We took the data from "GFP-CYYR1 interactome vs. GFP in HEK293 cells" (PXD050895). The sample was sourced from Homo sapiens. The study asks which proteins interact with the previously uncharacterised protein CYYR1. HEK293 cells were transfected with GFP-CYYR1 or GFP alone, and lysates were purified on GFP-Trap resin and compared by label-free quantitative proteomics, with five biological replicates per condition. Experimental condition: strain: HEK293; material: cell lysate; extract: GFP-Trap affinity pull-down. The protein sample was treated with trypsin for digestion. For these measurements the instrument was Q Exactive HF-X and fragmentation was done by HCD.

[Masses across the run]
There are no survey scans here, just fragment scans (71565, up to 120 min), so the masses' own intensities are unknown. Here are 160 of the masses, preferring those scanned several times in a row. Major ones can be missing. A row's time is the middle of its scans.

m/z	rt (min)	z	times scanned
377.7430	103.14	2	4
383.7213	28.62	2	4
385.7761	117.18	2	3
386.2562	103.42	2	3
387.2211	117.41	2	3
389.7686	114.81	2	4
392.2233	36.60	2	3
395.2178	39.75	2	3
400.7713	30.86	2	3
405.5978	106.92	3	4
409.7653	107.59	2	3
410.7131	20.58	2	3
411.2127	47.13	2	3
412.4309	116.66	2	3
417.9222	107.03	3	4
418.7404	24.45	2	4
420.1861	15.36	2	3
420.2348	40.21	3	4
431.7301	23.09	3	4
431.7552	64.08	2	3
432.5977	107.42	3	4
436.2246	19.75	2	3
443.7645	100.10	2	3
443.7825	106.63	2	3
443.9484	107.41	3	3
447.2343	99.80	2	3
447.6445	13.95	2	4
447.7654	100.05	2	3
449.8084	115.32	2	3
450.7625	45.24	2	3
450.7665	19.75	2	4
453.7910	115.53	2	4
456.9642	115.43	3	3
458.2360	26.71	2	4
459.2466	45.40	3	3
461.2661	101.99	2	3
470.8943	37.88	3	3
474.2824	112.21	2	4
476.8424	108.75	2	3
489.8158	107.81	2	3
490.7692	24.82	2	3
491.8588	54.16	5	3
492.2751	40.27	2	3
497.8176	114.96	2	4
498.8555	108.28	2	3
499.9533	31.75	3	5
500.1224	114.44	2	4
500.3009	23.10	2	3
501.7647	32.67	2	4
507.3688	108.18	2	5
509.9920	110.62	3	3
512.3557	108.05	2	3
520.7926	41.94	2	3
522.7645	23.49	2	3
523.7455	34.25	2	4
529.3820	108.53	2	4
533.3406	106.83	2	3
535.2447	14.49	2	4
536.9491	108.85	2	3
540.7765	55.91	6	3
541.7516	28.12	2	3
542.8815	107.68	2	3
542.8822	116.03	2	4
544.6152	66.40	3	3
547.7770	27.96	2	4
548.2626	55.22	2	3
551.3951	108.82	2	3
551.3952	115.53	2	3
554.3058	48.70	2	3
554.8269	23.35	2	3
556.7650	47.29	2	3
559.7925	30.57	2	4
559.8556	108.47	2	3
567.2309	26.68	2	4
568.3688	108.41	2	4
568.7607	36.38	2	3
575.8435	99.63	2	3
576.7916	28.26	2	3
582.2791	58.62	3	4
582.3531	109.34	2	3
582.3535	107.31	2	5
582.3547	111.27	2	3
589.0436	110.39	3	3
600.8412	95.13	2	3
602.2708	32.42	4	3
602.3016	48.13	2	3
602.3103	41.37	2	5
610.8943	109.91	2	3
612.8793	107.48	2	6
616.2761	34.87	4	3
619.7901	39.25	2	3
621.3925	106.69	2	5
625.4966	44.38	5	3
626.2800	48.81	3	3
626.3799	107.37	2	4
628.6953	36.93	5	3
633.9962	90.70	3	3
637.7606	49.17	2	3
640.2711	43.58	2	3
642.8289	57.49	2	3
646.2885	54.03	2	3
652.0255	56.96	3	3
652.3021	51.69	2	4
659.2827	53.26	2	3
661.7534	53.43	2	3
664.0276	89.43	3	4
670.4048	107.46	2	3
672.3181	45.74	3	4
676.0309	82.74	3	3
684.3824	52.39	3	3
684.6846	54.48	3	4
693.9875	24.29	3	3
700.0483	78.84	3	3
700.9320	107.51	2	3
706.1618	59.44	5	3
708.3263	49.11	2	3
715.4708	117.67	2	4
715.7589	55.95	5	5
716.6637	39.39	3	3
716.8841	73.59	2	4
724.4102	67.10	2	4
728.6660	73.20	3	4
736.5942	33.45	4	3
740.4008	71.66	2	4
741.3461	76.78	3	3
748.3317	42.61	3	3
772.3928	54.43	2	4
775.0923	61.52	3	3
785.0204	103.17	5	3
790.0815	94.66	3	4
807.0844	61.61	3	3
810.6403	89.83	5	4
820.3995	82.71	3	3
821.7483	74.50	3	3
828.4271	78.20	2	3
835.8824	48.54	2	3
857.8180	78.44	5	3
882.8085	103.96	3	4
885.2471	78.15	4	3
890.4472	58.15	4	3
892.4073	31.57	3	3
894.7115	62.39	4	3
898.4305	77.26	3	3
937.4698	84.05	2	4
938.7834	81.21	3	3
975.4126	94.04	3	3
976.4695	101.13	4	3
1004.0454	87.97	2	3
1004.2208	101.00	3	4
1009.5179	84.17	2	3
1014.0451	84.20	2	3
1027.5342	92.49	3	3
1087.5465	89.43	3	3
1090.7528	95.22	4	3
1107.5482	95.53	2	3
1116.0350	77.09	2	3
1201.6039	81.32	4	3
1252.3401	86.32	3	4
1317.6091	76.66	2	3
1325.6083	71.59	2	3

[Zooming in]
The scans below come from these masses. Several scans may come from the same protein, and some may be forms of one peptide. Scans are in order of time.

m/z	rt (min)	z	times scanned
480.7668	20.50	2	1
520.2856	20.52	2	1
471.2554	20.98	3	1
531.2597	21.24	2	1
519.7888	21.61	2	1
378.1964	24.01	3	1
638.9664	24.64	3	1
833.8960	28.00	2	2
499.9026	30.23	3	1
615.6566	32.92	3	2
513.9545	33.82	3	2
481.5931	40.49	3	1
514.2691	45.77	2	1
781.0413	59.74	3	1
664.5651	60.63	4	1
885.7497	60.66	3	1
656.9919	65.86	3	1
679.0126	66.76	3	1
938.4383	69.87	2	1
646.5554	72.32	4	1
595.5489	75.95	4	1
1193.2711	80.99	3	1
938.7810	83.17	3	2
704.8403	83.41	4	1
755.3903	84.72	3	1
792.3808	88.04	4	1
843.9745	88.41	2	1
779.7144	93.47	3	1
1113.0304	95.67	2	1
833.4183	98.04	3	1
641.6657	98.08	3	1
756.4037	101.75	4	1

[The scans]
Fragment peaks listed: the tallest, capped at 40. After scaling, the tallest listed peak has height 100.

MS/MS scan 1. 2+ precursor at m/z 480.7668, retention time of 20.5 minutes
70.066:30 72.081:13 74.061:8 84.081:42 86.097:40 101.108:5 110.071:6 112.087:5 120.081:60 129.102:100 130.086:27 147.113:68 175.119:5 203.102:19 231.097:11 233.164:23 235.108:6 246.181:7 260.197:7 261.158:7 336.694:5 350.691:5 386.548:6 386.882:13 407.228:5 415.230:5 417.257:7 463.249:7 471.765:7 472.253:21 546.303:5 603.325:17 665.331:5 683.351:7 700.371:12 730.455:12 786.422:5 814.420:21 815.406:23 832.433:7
Best match: FLREGPNK, near certain, 99%
Protein: N-terminal Xaa-Pro-Lys N-methyltransferase 1 (NTMT1, Q9BV86)
Marked peaks: 70.07 is Imm-P | 84.08 is Imm-K-17 | 86.10 is Imm-L/I | 101.11 is Imm-K | 112.09 is Imm-R-17 | 120.08 is Imm-F | 129.10 is y1-18 | 130.09 is y1-17 | 147.11 is y1 | 233.16 is a2 | 261.16 is b2 | 350.69 is b6^2 | 407.23 is y7^2 | 415.23 is y4 | 417.26 is b3 | 471.77 is precursor-18^2 | 472.25 is precursor-17^2 | 546.30 is b4 | 603.33 is b5 | 683.35 is b6-17 | 700.37 is b6 | 786.42 is a7 | 814.42 is b7

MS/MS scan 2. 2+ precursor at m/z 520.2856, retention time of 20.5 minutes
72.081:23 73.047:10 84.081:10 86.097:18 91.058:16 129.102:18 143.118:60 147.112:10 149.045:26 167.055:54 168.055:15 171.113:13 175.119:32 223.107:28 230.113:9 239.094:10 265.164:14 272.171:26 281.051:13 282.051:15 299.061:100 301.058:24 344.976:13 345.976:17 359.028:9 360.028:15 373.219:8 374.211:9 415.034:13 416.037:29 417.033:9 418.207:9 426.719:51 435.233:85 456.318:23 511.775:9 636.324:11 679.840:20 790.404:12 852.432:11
Best match: GIPNERPTR, very likely, 95%
Protein: Enhancer of mRNA-decapping protein 3 (EDC3, Q96F86)
Marked peaks: 86.10 is Imm-L/I | 143.12 is a2 | 171.11 is b2 | 175.12 is y1 | 265.16 is y4^2 | 373.22 is y3 | 426.72 is y7-17^2 | 435.23 is y7^2 | 511.78 is precursor-17^2 | 852.43 is y7-17

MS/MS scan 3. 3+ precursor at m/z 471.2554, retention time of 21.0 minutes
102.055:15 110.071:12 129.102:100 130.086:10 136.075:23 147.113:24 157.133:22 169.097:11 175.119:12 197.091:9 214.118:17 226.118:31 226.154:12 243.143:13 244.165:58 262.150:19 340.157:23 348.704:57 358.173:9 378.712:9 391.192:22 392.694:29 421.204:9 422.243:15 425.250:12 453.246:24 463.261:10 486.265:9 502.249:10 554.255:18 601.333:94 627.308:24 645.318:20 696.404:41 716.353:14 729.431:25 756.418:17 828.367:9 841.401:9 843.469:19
Best match: KPASSSSAPQNIPK, very likely, 90%
Protein: Enhancer of mRNA-decapping protein 3 (EDC3, Q96F86)
Marked peaks: 129.10 is y1-18 | 130.09 is y1-17 | 147.11 is y1 | 226.15 is b2 | 244.17 is y2 | 348.70 is y6^2 | 453.25 is b5-18 | 627.31 is b7-18 | 645.32 is b7 | 696.40 is y6 | 716.35 is b8

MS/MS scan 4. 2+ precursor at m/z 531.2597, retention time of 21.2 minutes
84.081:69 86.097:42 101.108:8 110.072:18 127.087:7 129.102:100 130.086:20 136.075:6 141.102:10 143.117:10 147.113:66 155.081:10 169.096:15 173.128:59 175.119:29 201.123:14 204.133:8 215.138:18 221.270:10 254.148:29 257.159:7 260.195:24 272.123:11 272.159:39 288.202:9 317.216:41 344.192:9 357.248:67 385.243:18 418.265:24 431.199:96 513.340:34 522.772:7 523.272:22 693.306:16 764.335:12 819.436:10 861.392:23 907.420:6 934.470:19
Best match: SLPAEEGSSGK, near certain, 99%
Protein: G patch domain-containing protein 8 (GPATCH8, Q9UKJ3)
Marked peaks: 84.08 is Imm-K-17 | 86.10 is Imm-L/I | 101.11 is Imm-K | 129.10 is y1-18 | 130.09 is y1-17 | 147.11 is y1 | 173.13 is a2 | 201.12 is b2 | 204.13 is y2 | 431.20 is y9^2 | 693.31 is y7 | 764.34 is y8 | 861.39 is y9

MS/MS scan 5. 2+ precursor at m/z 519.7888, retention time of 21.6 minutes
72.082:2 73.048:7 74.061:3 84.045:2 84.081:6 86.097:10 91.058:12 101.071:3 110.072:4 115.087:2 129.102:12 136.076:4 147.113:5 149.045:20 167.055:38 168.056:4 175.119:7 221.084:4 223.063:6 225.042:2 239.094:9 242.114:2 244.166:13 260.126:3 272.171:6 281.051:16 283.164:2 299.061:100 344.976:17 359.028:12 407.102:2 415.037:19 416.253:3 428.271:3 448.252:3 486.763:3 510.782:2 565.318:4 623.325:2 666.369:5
Best match: TGTITHGVPR, very likely, 90%
Protein: Copper-transporting ATPase 2 (ATP7B, P35670)
Marked peaks: 72.08 is Imm-V | 74.06 is a1 | 86.10 is Imm-L/I | 110.07 is Imm-H | 175.12 is y1 | 242.11 is b3-18 | 260.13 is b3 | 272.17 is y2 | 283.16 is y5^2 | 510.78 is precursor-18^2 | 565.32 is y5 | 666.37 is y6

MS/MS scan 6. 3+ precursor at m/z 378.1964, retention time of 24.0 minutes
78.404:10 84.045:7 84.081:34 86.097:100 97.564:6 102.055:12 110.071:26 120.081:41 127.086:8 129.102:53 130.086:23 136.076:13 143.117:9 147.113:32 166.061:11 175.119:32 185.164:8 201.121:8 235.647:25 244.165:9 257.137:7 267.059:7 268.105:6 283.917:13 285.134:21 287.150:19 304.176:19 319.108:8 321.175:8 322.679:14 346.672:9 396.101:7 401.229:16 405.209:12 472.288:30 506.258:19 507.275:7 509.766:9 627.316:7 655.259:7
Best match: FRPPETTER, near certain, 99%
Protein: Importin-9 (IPO9, Q96P70)
Marked peaks: 84.05 is Imm-E-18 | 102.06 is Imm-E | 120.08 is Imm-F | 175.12 is y1 | 201.12 is b3^2 | 287.15 is b2-17 | 304.18 is b2 | 401.23 is b3 | 405.21 is y3 | 506.26 is y4

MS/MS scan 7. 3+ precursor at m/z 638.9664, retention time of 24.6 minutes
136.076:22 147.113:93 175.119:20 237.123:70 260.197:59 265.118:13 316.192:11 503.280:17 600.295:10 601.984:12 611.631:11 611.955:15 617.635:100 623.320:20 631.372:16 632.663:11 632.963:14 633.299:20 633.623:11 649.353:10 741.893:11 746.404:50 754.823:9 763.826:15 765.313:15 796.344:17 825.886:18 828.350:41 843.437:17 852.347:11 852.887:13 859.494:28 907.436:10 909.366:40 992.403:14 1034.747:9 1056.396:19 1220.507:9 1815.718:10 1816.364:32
Best match: TYDRDNSGM(+15.99)IDKNELK, near certain, 99%
Protein: Programmed cell death protein 6 (PDCD6, O75340)
Marked peaks: 136.08 is Imm-Y | 147.11 is y1 | 237.12 is a2 | 260.20 is y2 | 265.12 is b2 | 316.19 is y5^2 | 503.28 is y4 | 617.64 is precursor-64^3 | 631.37 is y5 | 632.96 is precursor-18^3 | 633.30 is precursor-17^3 | 746.40 is y6 | 754.82 is b13-18^2 | 763.83 is b13^2 | 765.31 is b6 | 825.89 is y14^2 | 828.35 is b14^2 | 852.35 is b7 | 859.49 is y7 | 907.44 is y15^2 | 909.37 is b8 | 992.40 is b9-64 | 1056.40 is b9 | 1220.51 is b11-64

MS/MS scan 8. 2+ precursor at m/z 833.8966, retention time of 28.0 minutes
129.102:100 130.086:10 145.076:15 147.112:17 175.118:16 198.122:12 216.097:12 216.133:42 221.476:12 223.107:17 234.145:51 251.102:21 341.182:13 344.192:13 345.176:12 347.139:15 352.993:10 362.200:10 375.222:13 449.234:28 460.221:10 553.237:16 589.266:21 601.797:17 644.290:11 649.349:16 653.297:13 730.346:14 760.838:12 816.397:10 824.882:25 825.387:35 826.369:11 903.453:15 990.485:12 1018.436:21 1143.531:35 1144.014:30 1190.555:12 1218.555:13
Best match: SYVDRHMESLSQSK, near certain, 99%
Protein: Enhancer of mRNA-decapping protein 3 (EDC3, Q96F86)
Marked peaks: 129.10 is y1-18 | 130.09 is y1-17 | 147.11 is y1 | 216.10 is internal SQ | 216.13 is y2-18 | 223.11 is a2 | 234.15 is y2 | 251.10 is b2 | 344.19 is y3-18 | 345.18 is y3-17 | 362.20 is y3 | 449.23 is y4 | 553.24 is b9^2 | 601.80 is y10^2 | 644.29 is b11-18^2 | 649.35 is y6 | 653.30 is b11^2 | 760.84 is b13^2 | 824.88 is precursor-18^2 | 825.39 is precursor-17^2 | 1018.44 is b8 | 1190.56 is a10 | 1218.56 is b10

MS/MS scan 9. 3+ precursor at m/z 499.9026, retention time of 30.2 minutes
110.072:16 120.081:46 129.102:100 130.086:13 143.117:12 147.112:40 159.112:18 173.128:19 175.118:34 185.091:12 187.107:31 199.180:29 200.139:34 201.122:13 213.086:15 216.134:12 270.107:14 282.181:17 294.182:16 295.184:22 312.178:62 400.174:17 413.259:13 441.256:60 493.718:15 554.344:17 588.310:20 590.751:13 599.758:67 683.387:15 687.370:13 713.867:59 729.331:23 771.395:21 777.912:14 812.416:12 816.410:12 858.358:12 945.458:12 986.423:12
Best match: VSLPDGAEGSGTDHR, near certain, 99%
Protein: Copper-transporting ATPase 2 (ATP7B, P35670)
Marked peaks: 110.07 is Imm-H | 159.11 is a2 | 175.12 is y1 | 187.11 is b2 | 270.11 is internal PDG | 282.18 is b3-18 | 312.18 is y2 | 400.17 is y12^3 | 493.72 is y10^2 | 590.75 is y12-18^2 | 599.76 is y12^2 | 729.33 is y7 | 858.36 is y8 | 986.42 is y10

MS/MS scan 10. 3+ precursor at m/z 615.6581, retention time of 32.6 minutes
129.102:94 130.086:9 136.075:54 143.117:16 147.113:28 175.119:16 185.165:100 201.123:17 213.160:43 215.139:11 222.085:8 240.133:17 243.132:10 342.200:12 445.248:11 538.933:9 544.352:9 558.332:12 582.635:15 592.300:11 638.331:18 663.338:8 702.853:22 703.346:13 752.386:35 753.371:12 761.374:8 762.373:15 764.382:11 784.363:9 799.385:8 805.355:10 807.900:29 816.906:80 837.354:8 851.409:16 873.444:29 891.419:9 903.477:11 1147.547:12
Best match: VLEVEKEDTEELRQK, near certain, 99%
Protein: G patch domain-containing protein 8 (GPATCH8, Q9UKJ3)
Marked peaks: 129.10 is y1-18 | 130.09 is y1-17 | 147.11 is y1 | 185.17 is a2 | 213.16 is b2 | 215.14 is internal LE-28 | 243.13 is internal LE | 342.20 is b3 | 544.35 is y4 | 582.64 is y14^3 | 638.33 is y10^2 | 702.85 is y11^2 | 752.39 is y12^2 | 807.90 is y13-18^2 | 816.91 is y13^2 | 873.44 is y14^2 | 903.48 is y7 | 1147.55 is y9

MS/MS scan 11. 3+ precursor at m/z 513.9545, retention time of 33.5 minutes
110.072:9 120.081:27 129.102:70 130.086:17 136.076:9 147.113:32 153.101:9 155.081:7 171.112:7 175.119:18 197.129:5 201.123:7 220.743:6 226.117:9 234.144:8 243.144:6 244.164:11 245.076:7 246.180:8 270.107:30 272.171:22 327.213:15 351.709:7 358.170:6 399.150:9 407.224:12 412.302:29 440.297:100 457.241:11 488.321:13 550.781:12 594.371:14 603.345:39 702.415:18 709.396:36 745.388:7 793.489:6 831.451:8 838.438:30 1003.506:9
Best match: RLGLPGDEVDNKVK, near certain, 99%
Protein: DNA-dependent protein kinase catalytic subunit (PRKDC, P78527)
Marked peaks: 129.10 is y1-18 | 130.09 is y1-17 | 147.11 is y1 | 155.08 is internal PG | 171.11 is internal LG | 243.14 is internal NK | 245.08 is internal DE | 246.18 is y2 | 270.11 is internal PGD | 327.21 is b3 | 351.71 is y6^2 | 358.17 is internal DNK | 399.15 is internal PGDE | 407.22 is y7-18^2 | 412.30 is a4 | 440.30 is b4 | 457.24 is internal VDNK | 488.32 is y4 | 550.78 is y10^2 | 594.37 is b6 | 603.35 is y5 | 702.42 is y6 | 709.40 is b7 | 831.45 is y7 | 838.44 is b8 | 1003.51 is y9

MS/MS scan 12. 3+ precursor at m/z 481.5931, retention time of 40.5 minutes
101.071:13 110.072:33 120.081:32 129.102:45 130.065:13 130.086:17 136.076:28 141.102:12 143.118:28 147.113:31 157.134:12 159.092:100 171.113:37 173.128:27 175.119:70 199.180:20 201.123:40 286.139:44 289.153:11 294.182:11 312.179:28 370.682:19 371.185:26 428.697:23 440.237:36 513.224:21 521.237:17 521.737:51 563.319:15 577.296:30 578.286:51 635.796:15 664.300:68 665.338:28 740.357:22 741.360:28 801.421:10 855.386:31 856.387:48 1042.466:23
Best match: LSEQLAHTPTAFK, near certain, 99%
Protein: Phosphatidylinositol 4-kinase beta (PI4KB, Q9UBF8)
Marked peaks: 101.07 is Imm-Q | 110.07 is Imm-H | 120.08 is Imm-F | 129.10 is y1-18 | 130.09 is y1-17 | 147.11 is y1 | 173.13 is a2 | 201.12 is b2 | 294.18 is y2 | 563.32 is y5 | 665.34 is y12^2 | 801.42 is y7
Likely interfering peptide: LGDLWDYHQHR, charge 3, m/z 480.56; its peaks: 171.11 is b2 | 175.12 is y1 | 286.14 is b3 | 312.18 is y2 | 440.24 is y3 | 577.30 is y4 | 740.36 is y5 | 855.39 is y6

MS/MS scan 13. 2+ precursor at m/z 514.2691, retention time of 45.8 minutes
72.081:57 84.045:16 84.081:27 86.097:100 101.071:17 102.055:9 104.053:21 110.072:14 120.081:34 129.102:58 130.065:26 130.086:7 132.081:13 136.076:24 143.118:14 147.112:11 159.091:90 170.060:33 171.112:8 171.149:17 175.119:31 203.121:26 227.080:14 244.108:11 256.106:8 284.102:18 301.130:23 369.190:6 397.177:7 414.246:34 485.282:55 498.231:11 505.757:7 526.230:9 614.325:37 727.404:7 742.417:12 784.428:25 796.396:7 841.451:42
Best match: WGGLEAPAAR, near certain, 99%
Protein: Ubiquitin carboxyl-terminal hydrolase 19 (USP19, O94966)
Marked peaks: 84.05 is Imm-E-18 | 86.10 is Imm-L/I | 102.06 is Imm-E | 143.12 is internal GL-28 | 159.09 is Imm-W | 171.11 is internal GL | 175.12 is y1 | 244.11 is b2 | 301.13 is b3 | 414.25 is y4 | 485.28 is y5 | 505.76 is precursor-17^2 | 614.33 is y6 | 727.40 is y7 | 784.43 is y8 | 841.45 is y9

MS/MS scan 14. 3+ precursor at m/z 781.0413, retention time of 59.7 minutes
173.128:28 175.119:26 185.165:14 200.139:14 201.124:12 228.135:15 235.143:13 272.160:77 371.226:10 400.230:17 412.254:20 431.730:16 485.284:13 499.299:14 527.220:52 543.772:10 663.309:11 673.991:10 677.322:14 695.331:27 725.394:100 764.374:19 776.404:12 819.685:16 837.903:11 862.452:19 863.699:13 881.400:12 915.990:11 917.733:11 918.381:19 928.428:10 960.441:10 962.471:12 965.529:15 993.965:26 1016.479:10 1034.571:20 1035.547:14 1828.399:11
Best match: SLGPPQGEEDSVPRDLPSWM(+15.99)K, toss-up, 60%
Protein: DNA-dependent protein kinase catalytic subunit (PRKDC, P78527), if the peptide is right
Marked peaks: 173.13 is a2 | 201.12 is b2 | 695.33 is y18^3 | 881.40 is y15^2 | 993.97 is y17^2
Likely interfering peptide: TGLVYDQNMMNHCNLWDSHHPEVPQR, charge 4, m/z 781.10; its peaks: 175.12 is y1 | 272.16 is b3 | 371.23 is b4 | 400.23 is y3 | 499.30 is y4 | 725.39 is y6 | 862.45 is y7

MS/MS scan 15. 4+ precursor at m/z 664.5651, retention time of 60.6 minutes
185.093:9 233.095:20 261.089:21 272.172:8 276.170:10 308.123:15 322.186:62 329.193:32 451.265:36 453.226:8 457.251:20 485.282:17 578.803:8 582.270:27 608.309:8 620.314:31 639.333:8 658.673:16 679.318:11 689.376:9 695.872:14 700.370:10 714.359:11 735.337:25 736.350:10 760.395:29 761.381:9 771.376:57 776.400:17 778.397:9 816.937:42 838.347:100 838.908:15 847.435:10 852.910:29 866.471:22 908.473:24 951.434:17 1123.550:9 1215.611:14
Best match: LAHMEPVVAAHVGDNYLCDYQGPR, near certain, 99%
Protein: Haloacid dehalogenase-like hydrolase domain-containing protein 3 (HDHD3, Q9BSH5)
Marked peaks: 233.10 is internal ME-28 | 261.09 is internal ME | 272.17 is y2 | 322.19 is b3 | 329.19 is y3 | 453.23 is b4 | 457.25 is y4 | 578.80 is b11^2 | 582.27 is b5 | 620.31 is y5 | 679.32 is b6 | 714.36 is b14^2 | 735.34 is y6 | 771.38 is b15^2 | 778.40 is b7 | 838.35 is y7 | 852.91 is b16^2 | 951.43 is y8

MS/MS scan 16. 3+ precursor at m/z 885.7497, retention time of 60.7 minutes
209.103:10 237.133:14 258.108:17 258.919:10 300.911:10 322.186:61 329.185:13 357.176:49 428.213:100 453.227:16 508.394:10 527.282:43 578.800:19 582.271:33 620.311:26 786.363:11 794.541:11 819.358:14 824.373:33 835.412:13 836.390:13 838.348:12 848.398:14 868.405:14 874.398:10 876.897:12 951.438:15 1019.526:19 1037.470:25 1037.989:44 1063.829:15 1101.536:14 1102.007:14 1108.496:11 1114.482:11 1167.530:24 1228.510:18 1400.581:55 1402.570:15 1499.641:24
The same neutral mass as scan 15, in a different charge state and at about the same time. The peaks in common include scan 15's b3, b4, b5, b11^2, y3, y5, y7 and y8.
Best match: LAHMEPVVAAHVGDNYLCDYQGPR, very likely, 90%
Protein: Haloacid dehalogenase-like hydrolase domain-containing protein 3 (HDHD3, Q9BSH5)
Marked peaks: 322.19 is b3 | 329.19 is y3 | 453.23 is b4 | 578.80 is b11^2 | 582.27 is b5 | 620.31 is y5 | 824.37 is y22^3 | 838.35 is y7 | 951.44 is y8 | 1019.53 is b10 | 1037.47 is y19^2 | 1102.01 is y20^2 | 1114.48 is y9 | 1167.53 is y21^2 | 1400.58 is y12 | 1499.64 is y13

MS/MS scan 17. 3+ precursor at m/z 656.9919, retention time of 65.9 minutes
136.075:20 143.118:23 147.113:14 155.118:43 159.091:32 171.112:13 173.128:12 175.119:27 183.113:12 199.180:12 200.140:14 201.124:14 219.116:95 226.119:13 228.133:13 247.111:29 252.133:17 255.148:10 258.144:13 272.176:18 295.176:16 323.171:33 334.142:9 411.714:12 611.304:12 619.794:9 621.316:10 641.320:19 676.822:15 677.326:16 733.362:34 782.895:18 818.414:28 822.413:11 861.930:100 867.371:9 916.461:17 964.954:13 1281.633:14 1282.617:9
Best match: M(+15.99)VSAVLNGMLDQSFRER, near certain, 99%
Protein: DNA-dependent protein kinase catalytic subunit (PRKDC, P78527)
Marked peaks: 143.12 is internal AV-28 | 171.11 is internal AV | 175.12 is y1 | 183.11 is b2-64 | 200.14 is internal LN-28 | 219.12 is a2 | 228.13 is internal LN | 247.11 is b2 | 258.14 is internal VSA | 334.14 is b3 | 411.71 is y6^2 | 619.79 is y10^2 | 676.82 is y11^2 | 677.33 is y11^2 M+1 | 733.36 is y12^2 | 782.90 is y13^2 | 818.41 is y14^2 | 822.41 is y6 | 861.93 is y15^2

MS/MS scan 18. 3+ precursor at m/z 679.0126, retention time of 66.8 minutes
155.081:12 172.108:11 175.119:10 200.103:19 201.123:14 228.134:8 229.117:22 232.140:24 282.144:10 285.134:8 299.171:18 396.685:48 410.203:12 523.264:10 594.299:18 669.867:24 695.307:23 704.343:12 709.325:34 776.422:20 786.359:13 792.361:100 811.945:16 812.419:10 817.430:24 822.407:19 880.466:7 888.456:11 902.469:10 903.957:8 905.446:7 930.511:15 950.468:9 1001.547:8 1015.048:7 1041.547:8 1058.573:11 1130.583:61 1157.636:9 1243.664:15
Best match: VEFLRNELEIPGQYDGR, near certain, 99%
Protein: DNA-dependent protein kinase catalytic subunit (PRKDC, P78527)
Marked peaks: 155.08 is internal PG | 175.12 is y1 | 201.12 is a2 | 229.12 is b2 | 232.14 is y2 | 396.69 is y7^2 | 695.31 is y6 | 792.36 is y7 | 888.46 is b7 | 903.96 is y15^2 | 905.45 is y8 | 1001.55 is b8 | 1130.58 is b9 | 1243.66 is b10
Likely interfering peptide: QAVQILDELAEK, charge 2, m/z 678.87; its peaks: 200.10 is b2 | 299.17 is b3 | 704.34 is y6 | 817.43 is y7 | 930.51 is y8 | 1058.57 is y9 | 1157.64 is y10

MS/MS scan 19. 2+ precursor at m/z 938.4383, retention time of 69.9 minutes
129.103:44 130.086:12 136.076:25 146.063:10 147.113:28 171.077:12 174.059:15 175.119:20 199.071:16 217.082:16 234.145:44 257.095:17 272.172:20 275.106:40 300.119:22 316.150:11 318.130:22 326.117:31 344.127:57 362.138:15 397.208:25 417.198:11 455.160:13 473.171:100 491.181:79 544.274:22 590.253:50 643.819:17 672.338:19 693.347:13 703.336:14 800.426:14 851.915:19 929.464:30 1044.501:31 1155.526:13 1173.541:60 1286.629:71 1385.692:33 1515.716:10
Best match: (+42.01)-MTSEVIEDEKQFYSK, near certain, 99%
Protein: N-terminal Xaa-Pro-Lys N-methyltransferase 1 (NTMT1, Q9BV86)
Marked peaks: 129.10 is y1-18 | 130.09 is y1-17 | 136.08 is Imm-Y | 146.06 is a1 | 147.11 is y1 | 174.06 is b1 | 199.07 is internal SE-18 | 217.08 is internal SE | 234.15 is y2 | 257.10 is b2-18 | 275.11 is b2 | 300.12 is internal TSE-18 | 316.15 is internal SEV | 318.13 is internal TSE | 344.13 is b3-18 | 362.14 is b3 | 397.21 is y3 | 417.20 is internal TSEV | 473.17 is b4-18 | 491.18 is b4 | 544.27 is y4 | 590.25 is b5 | 643.82 is y10^2 | 672.34 is y5 | 693.35 is y11^2 | 703.34 is b6 | 800.43 is y6 | 851.92 is y14^2 | 929.46 is y7 | 1044.50 is y8 | 1155.53 is y9-18 | 1173.54 is y9 | 1286.63 is y10 | 1385.69 is y11

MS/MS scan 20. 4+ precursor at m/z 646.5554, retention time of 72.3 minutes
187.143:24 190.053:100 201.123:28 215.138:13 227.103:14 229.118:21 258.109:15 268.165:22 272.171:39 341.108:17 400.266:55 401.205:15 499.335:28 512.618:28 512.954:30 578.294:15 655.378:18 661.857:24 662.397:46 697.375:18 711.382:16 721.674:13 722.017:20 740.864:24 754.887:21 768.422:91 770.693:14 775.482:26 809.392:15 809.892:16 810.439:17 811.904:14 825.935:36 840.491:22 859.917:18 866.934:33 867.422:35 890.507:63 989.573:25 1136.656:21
Best match: WSFDETVTHFIYQGRPNDTNR, very likely, 90%
Protein: DNA topoisomerase 2-binding protein 1 (TOPBP1, Q92547)
Marked peaks: 721.67 is y18^3 | 740.86 is y12^2 | 770.69 is y19^3 | 809.39 is y13^2 | 809.89 is y13^2 M+1 | 859.92 is y14^2

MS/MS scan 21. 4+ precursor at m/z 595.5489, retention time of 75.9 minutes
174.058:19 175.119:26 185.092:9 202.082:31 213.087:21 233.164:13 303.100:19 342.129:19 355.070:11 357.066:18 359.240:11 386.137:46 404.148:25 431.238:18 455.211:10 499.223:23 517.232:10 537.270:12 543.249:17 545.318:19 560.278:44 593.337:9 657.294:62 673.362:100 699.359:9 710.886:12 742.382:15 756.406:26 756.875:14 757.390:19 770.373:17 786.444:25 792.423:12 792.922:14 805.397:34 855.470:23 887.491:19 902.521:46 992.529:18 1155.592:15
Best match: ERQENLPDEIYHVYSFALR, near certain, 99%
Protein: N-terminal Xaa-Pro-Lys N-methyltransferase 1 (NTMT1, Q9BV86)
Marked peaks: 175.12 is y1 | 342.13 is internal PDE | 359.24 is y3 | 455.21 is internal LPDE | 537.27 is y13^3 | 543.25 is b4 | 593.34 is y5 | 657.29 is b5 | 699.36 is y11^2 | 742.38 is a6 | 756.41 is y6 | 756.88 is y12^2 | 770.37 is b6 | 805.40 is y13^2 | 855.47 is y7 | 992.53 is y8 | 1155.59 is y9

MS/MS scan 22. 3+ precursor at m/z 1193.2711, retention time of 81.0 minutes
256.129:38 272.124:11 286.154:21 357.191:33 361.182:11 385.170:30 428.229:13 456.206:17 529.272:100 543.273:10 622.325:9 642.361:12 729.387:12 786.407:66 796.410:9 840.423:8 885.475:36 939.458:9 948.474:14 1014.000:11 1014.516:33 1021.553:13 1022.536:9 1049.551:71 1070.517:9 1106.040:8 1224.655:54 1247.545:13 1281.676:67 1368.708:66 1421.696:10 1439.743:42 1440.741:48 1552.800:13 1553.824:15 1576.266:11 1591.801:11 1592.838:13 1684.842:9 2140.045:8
Best match: VWAAPDRGPVPSTSGISSEMLASGPIEVGSLPAGER, near certain, 99%
Protein: Ubiquitin carboxyl-terminal hydrolase 19 (USP19, O94966)
Marked peaks: 286.15 is b2 | 357.19 is b3 | 361.18 is y3 | 428.23 is b4 | 529.27 is y5 | 543.27 is internal PSTSGI | 622.33 is internal PDRGPV | 642.36 is y6 | 729.39 is y7 | 786.41 is y8 | 796.41 is b7 | 885.48 is y9 | 939.46 is b19-17^2 | 1014.52 is y10 | 1021.55 is a10 | 1049.55 is b10 | 1224.66 is y12 | 1281.68 is y13 | 1368.71 is y14 | 1439.74 is y15 | 1440.74 is y15 M+1 | 2140.05 is y22-17

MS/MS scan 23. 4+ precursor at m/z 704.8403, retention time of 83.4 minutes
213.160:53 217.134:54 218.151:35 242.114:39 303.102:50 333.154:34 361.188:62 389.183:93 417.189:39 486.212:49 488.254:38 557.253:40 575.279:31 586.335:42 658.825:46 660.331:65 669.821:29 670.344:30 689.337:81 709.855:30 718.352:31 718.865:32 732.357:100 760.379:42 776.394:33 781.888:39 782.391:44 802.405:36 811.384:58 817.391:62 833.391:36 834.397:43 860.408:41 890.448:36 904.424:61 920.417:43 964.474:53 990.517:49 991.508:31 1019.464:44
Best match: SGPFGQVFRPDNFIFGQCGAGNNWAK with an M+2 precursor, very likely, 85%
Protein: Tubulin beta-8 chain (TUBB8, Q3ZCM7)
Marked peaks: 218.15 is y2 | 242.11 is b3 | 333.15 is internal FGQ | 361.19 is a4 | 389.18 is b4 | 486.21 is internal NNWA | 689.34 is y6 | 760.38 is y7 | 781.89 is b14^2 | 782.39 is b14^2 M+1 | 817.39 is y8 | 920.42 is y9 | 1019.46 is b19-17^2

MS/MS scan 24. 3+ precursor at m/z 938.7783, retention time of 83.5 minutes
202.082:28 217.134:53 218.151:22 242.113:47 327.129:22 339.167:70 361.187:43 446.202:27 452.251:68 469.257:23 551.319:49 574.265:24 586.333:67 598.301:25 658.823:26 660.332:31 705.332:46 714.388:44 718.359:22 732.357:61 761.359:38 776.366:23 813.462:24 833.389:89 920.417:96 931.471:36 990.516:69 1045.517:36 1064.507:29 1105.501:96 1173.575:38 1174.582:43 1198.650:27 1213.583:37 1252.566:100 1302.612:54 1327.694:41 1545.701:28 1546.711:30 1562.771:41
Best match: SGPFGQVFRPDNFIFGQCGAGNNWAK, very likely, 90%
Protein: Tubulin beta-8 chain (TUBB8, Q3ZCM7)
Marked peaks: 218.15 is y2 | 242.11 is b3 | 327.13 is internal PDN | 446.20 is b5 | 574.27 is b6 | 920.42 is y9 | 1105.50 is y11 | 1213.58 is y22^2 | 1252.57 is y12 | 1302.61 is b12 | 1562.77 is b14

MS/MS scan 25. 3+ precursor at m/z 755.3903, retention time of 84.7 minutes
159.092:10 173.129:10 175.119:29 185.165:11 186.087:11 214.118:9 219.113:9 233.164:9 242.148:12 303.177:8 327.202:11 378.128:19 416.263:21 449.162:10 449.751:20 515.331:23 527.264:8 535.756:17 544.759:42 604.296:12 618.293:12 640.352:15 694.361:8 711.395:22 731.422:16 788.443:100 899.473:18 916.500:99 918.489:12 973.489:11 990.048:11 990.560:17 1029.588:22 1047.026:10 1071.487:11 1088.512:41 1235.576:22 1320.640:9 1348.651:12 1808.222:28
Best match: QGRGQIAFDDFIQGCIVLQR, near certain, 99%
Protein: Programmed cell death protein 6 (PDCD6, O75340)
Marked peaks: 175.12 is y1 | 186.09 is b2 | 219.11 is internal AF | 242.15 is internal QI | 303.18 is y2 | 378.13 is internal FDD | 416.26 is y3 | 515.33 is y4 | 527.26 is b5 | 535.76 is b10-18^2 | 544.76 is b10^2 | 618.29 is b11^2 | 640.35 is b6 | 694.36 is b7-17 | 711.40 is b7 | 731.42 is y6 | 788.44 is y7 | 899.47 is y8-17 | 916.50 is y8 | 973.49 is b9 | 1029.59 is y9 | 1071.49 is b10-17 | 1088.51 is b10 | 1235.58 is b11 | 1348.65 is b12

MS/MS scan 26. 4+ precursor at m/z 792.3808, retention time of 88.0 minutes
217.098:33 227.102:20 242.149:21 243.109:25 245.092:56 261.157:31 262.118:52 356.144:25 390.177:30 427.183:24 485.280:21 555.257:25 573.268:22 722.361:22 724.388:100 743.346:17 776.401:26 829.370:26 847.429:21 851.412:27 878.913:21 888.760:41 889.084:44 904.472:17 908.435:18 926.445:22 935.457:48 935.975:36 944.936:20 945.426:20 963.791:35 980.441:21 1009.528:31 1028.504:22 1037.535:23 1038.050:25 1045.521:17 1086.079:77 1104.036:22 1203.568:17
Best match: FNQLNEDVTHVIVGDYDDELKQFWNK, very likely, 90%
Protein: DNA topoisomerase 2-binding protein 1 (TOPBP1, Q92547)
Marked peaks: 245.09 is b2-17 | 261.16 is y2 | 262.12 is b2 | 390.18 is b3 | 722.36 is y5 | 743.35 is y11^2 | 829.37 is y13^2 | 878.91 is y14^2 | 888.76 is y22^3 | 926.45 is y23^3 | 935.46 is y15^2 | 980.44 is b17^2 | 1104.04 is y18^2

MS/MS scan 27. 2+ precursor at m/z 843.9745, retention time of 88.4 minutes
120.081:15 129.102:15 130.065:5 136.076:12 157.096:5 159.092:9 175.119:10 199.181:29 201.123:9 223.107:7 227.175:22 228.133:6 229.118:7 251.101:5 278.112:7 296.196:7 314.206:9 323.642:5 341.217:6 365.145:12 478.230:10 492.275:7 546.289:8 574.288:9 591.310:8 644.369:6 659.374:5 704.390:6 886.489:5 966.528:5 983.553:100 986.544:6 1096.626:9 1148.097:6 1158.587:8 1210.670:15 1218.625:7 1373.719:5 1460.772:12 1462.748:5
Best match: LLSYNLPLELENLR, near certain, 99%
Protein: Choline kinase alpha (CHKA, P35790)
Marked peaks: 136.08 is Imm-Y | 175.12 is y1 | 199.18 is a2 | 201.12 is internal LS | 223.11 is internal SY-28 | 227.18 is b2 | 228.13 is internal NL | 251.10 is internal SY | 278.11 is internal YN | 296.20 is b3-18 | 314.21 is b3 | 365.15 is internal SYN | 492.28 is y8^2 | 574.29 is b5-17 | 591.31 is b5 | 644.37 is y5 | 704.39 is b6 | 886.49 is y7 | 966.53 is y8-17 | 983.55 is y8 | 1096.63 is y9 | 1210.67 is y10 | 1373.72 is y11 | 1460.77 is y12

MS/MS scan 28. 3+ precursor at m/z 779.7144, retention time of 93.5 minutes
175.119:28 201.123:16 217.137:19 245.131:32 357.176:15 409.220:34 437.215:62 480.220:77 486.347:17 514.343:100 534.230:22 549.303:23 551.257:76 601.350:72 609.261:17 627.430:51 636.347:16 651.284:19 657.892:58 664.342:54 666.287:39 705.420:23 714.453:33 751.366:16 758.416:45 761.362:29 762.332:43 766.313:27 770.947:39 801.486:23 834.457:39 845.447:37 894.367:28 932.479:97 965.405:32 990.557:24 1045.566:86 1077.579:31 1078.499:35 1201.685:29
Best match: VEQLFQVMNGILAQDSACSQR, very likely, 90%
Protein: DNA-dependent protein kinase catalytic subunit (PRKDC, P78527)
Marked peaks: 175.12 is y1 | 201.12 is a2 | 357.18 is b3 | 651.28 is y6 | 766.31 is y7 | 894.37 is y8 | 965.41 is y9 | 1078.50 is y10

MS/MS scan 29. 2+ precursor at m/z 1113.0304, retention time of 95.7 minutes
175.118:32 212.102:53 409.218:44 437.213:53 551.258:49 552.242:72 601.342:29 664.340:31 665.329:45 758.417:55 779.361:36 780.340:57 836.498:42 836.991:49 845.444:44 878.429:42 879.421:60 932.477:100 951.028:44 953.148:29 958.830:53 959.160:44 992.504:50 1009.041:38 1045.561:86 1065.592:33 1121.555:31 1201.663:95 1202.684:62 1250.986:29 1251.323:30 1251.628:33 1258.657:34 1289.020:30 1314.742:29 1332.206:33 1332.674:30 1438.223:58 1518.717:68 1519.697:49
Best match: none found

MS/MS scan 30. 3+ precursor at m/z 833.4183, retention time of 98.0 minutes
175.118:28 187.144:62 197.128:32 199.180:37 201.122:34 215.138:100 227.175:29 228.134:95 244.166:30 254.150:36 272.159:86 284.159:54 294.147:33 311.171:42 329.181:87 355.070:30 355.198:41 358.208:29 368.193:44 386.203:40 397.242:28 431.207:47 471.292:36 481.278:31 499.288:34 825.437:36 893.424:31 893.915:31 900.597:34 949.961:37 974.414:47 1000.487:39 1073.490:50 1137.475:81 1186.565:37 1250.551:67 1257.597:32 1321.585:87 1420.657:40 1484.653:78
Best match: GGLTGLTLTSLYALYNNWEHM(+15.99)K, near certain, 99%
Protein: Mitochondrial import inner membrane translocase subunit Tim23 (TIMM23, O14925)
Marked peaks: 187.14 is internal LT-28 | 197.13 is internal LT-18 | 201.12 is internal SL | 215.14 is internal LT | 228.13 is b3 | 254.15 is internal GLT-18 | 272.16 is internal GLT | 294.15 is y2 | 311.17 is b4-18 | 329.18 is b4 | 358.21 is a5 | 368.19 is b5-18 | 386.20 is b5 | 431.21 is y3 | 471.29 is a6 | 481.28 is b6-18 | 499.29 is b6 | 893.42 is y14^2 | 949.96 is y15^2 | 974.41 is y7 | 1000.49 is y16^2 | 1137.48 is y8 | 1186.57 is y9-64 | 1250.55 is y9 | 1257.60 is y10-64 | 1321.59 is y10 | 1420.66 is y11-64 | 1484.65 is y11

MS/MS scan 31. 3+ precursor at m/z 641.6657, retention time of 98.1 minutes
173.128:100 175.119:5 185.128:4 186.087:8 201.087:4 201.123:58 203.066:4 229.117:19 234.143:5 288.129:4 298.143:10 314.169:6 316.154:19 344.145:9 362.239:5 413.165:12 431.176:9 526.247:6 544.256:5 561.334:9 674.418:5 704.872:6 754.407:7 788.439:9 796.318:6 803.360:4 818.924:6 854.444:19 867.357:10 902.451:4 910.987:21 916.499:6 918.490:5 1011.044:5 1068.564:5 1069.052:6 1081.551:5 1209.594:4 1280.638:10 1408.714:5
Relative to scan 25, the neutral mass is about 341.17 Da lighter. Shared peaks include scan 25's y1, y7 and y8. Shifted by that mass: that scan's b5 to 186.09 (b2 here).
Best match: GQIAFDDFIQGCIVLQR, very likely, 90%
Protein: Programmed cell death protein 6 (PDCD6, O75340)
Marked peaks: 175.12 is y1 | 186.09 is b2 | 788.44 is y7 | 916.50 is y8
Likely interfering peptide: SLDLDSIIAEVKAQYEDIAQKSK, charge 4, m/z 641.84; its peaks: 201.12 is b2 | 234.14 is y2 | 362.24 is y3 | 561.33 is y5 | 674.42 is y6 | 918.49 is y8 | 1081.55 is y9

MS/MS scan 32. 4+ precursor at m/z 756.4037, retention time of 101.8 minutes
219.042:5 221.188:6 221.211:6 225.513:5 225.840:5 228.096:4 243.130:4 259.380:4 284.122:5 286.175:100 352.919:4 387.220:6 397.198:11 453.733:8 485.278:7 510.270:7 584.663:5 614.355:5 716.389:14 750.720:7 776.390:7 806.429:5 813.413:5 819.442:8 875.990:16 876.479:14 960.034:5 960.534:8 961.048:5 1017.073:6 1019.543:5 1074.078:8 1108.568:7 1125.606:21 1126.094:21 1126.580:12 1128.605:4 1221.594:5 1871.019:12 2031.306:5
Best match: DSVPKEHILPSLAHLLPALDCLEGSTPGL, very likely, 90%
Protein: Haloacid dehalogenase-like hydrolase domain-containing protein 3 (HDHD3, Q9BSH5)
Marked peaks: 219.04 is internal DC | 243.13 is internal LE | 284.12 is b3-18 | 286.18 is y3 | 387.22 is y4 | 397.20 is b7^2 | 453.73 is b8^2 | 510.27 is b9^2 | 716.39 is b20^3 | 750.72 is b21^3 | 819.44 is b15^2 | 875.99 is b16^2 | 960.03 is b18^2 | 960.53 is b18^2 M+1 | 1019.54 is b9 | 1074.08 is b20^2 | 1125.61 is b21^2

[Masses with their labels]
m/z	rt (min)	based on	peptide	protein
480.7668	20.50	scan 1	FLREGPNK	NTMT1
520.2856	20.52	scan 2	GIPNERPTR	EDC3
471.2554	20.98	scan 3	KPASSSSAPQNIPK	EDC3
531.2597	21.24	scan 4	SLPAEEGSSGK	GPATCH8
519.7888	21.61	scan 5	TGTITHGVPR	ATP7B
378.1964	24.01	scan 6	FRPPETTER	IPO9
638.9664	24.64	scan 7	TYDRDNSGM(+15.99)IDKNELK	PDCD6
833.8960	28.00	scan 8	SYVDRHMESLSQSK	EDC3
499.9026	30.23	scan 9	VSLPDGAEGSGTDHR	ATP7B
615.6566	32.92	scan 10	VLEVEKEDTEELRQK	GPATCH8
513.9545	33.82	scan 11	RLGLPGDEVDNKVK	PRKDC
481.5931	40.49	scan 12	LSEQLAHTPTAFK	PI4KB
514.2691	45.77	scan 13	WGGLEAPAAR	USP19
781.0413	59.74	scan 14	SLGPPQGEEDSVPRDLPSWM(+15.99)K (uncertain)	PRKDC, if the peptide is right
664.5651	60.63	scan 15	LAHMEPVVAAHVGDNYLCDYQGPR	HDHD3
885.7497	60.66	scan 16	LAHMEPVVAAHVGDNYLCDYQGPR	HDHD3
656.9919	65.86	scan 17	M(+15.99)VSAVLNGMLDQSFRER	PRKDC
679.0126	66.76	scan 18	VEFLRNELEIPGQYDGR	PRKDC
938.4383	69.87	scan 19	(+42.01)-MTSEVIEDEKQFYSK	NTMT1
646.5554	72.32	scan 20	WSFDETVTHFIYQGRPNDTNR	TOPBP1
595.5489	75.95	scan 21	ERQENLPDEIYHVYSFALR	NTMT1
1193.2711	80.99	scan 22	VWAAPDRGPVPSTSGISSEMLASGPIEVGSLPAGER	USP19
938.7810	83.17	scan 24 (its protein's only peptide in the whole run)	SGPFGQVFRPDNFIFGQCGAGNNWAK	TUBB8 (rests on one peptide)
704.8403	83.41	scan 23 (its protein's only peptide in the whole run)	SGPFGQVFRPDNFIFGQCGAGNNWAK with an M+2 precursor	TUBB8 (rests on one peptide)
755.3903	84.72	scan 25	QGRGQIAFDDFIQGCIVLQR	PDCD6
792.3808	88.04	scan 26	FNQLNEDVTHVIVGDYDDELKQFWNK	TOPBP1
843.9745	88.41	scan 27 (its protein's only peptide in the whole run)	LLSYNLPLELENLR	CHKA (rests on one peptide)
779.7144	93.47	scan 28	VEQLFQVMNGILAQDSACSQR	PRKDC
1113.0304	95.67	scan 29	no label	-
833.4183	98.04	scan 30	GGLTGLTLTSLYALYNNWEHM(+15.99)K	TIMM23
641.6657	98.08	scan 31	GQIAFDDFIQGCIVLQR	PDCD6
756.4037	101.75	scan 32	DSVPKEHILPSLAHLLPALDCLEGSTPGL	HDHD3

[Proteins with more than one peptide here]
- Scans 1, 19 and 21: 3 peptides of N-terminal Xaa-Pro-Lys N-methyltransferase 1 (NTMT1, Q9BV86). These scans cover residues 1-15, 52-59 and 205-223 of its 223 residues.
- Scans 2, 3 and 8: 3 peptides of Enhancer of mRNA-decapping protein 3 (EDC3, Q96F86). These scans cover residues 106-119, 140-153 and 235-243 of its 508 residues.
- Scans 4 and 10: 2 peptides of G patch domain-containing protein 8 (GPATCH8, Q9UKJ3). These scans cover residues 100-114 and 758-768 of its 1502 residues.
- Scans 5 and 9: 2 peptides of Copper-transporting ATPase 2 (ATP7B, P35670). These scans cover residues 325-339 and 1029-1038 of its 1465 residues.
- Scans 7, 25 and 31: 3 peptides of Programmed cell death protein 6 (PDCD6, O75340). These scans cover residues 101-116 and 141-160 of its 191 residues.
- Scans 11, 17, 18 and 28: 4 peptides of DNA-dependent protein kinase catalytic subunit (PRKDC, P78527). These scans cover residues 1592-1608, 2704-2717, 3692-3708 and 3764-3784 of its 4128 residues. Scan 14 may belong here too.
- Scans 13 and 22: 2 peptides of Ubiquitin carboxyl-terminal hydrolase 19 (USP19, O94966). These scans cover residues 380-389 and 929-964 of its 1318 residues.
- Scans 15, 16 and 32: 2 peptides of Haloacid dehalogenase-like hydrolase domain-containing protein 3 (HDHD3, Q9BSH5). These scans cover residues 179-202 and 223-251 of its 251 residues.
- Scans 20 and 26: 2 peptides of DNA topoisomerase 2-binding protein 1 (TOPBP1, Q92547). These scans cover residues 389-414 and 936-956 of its 1522 residues.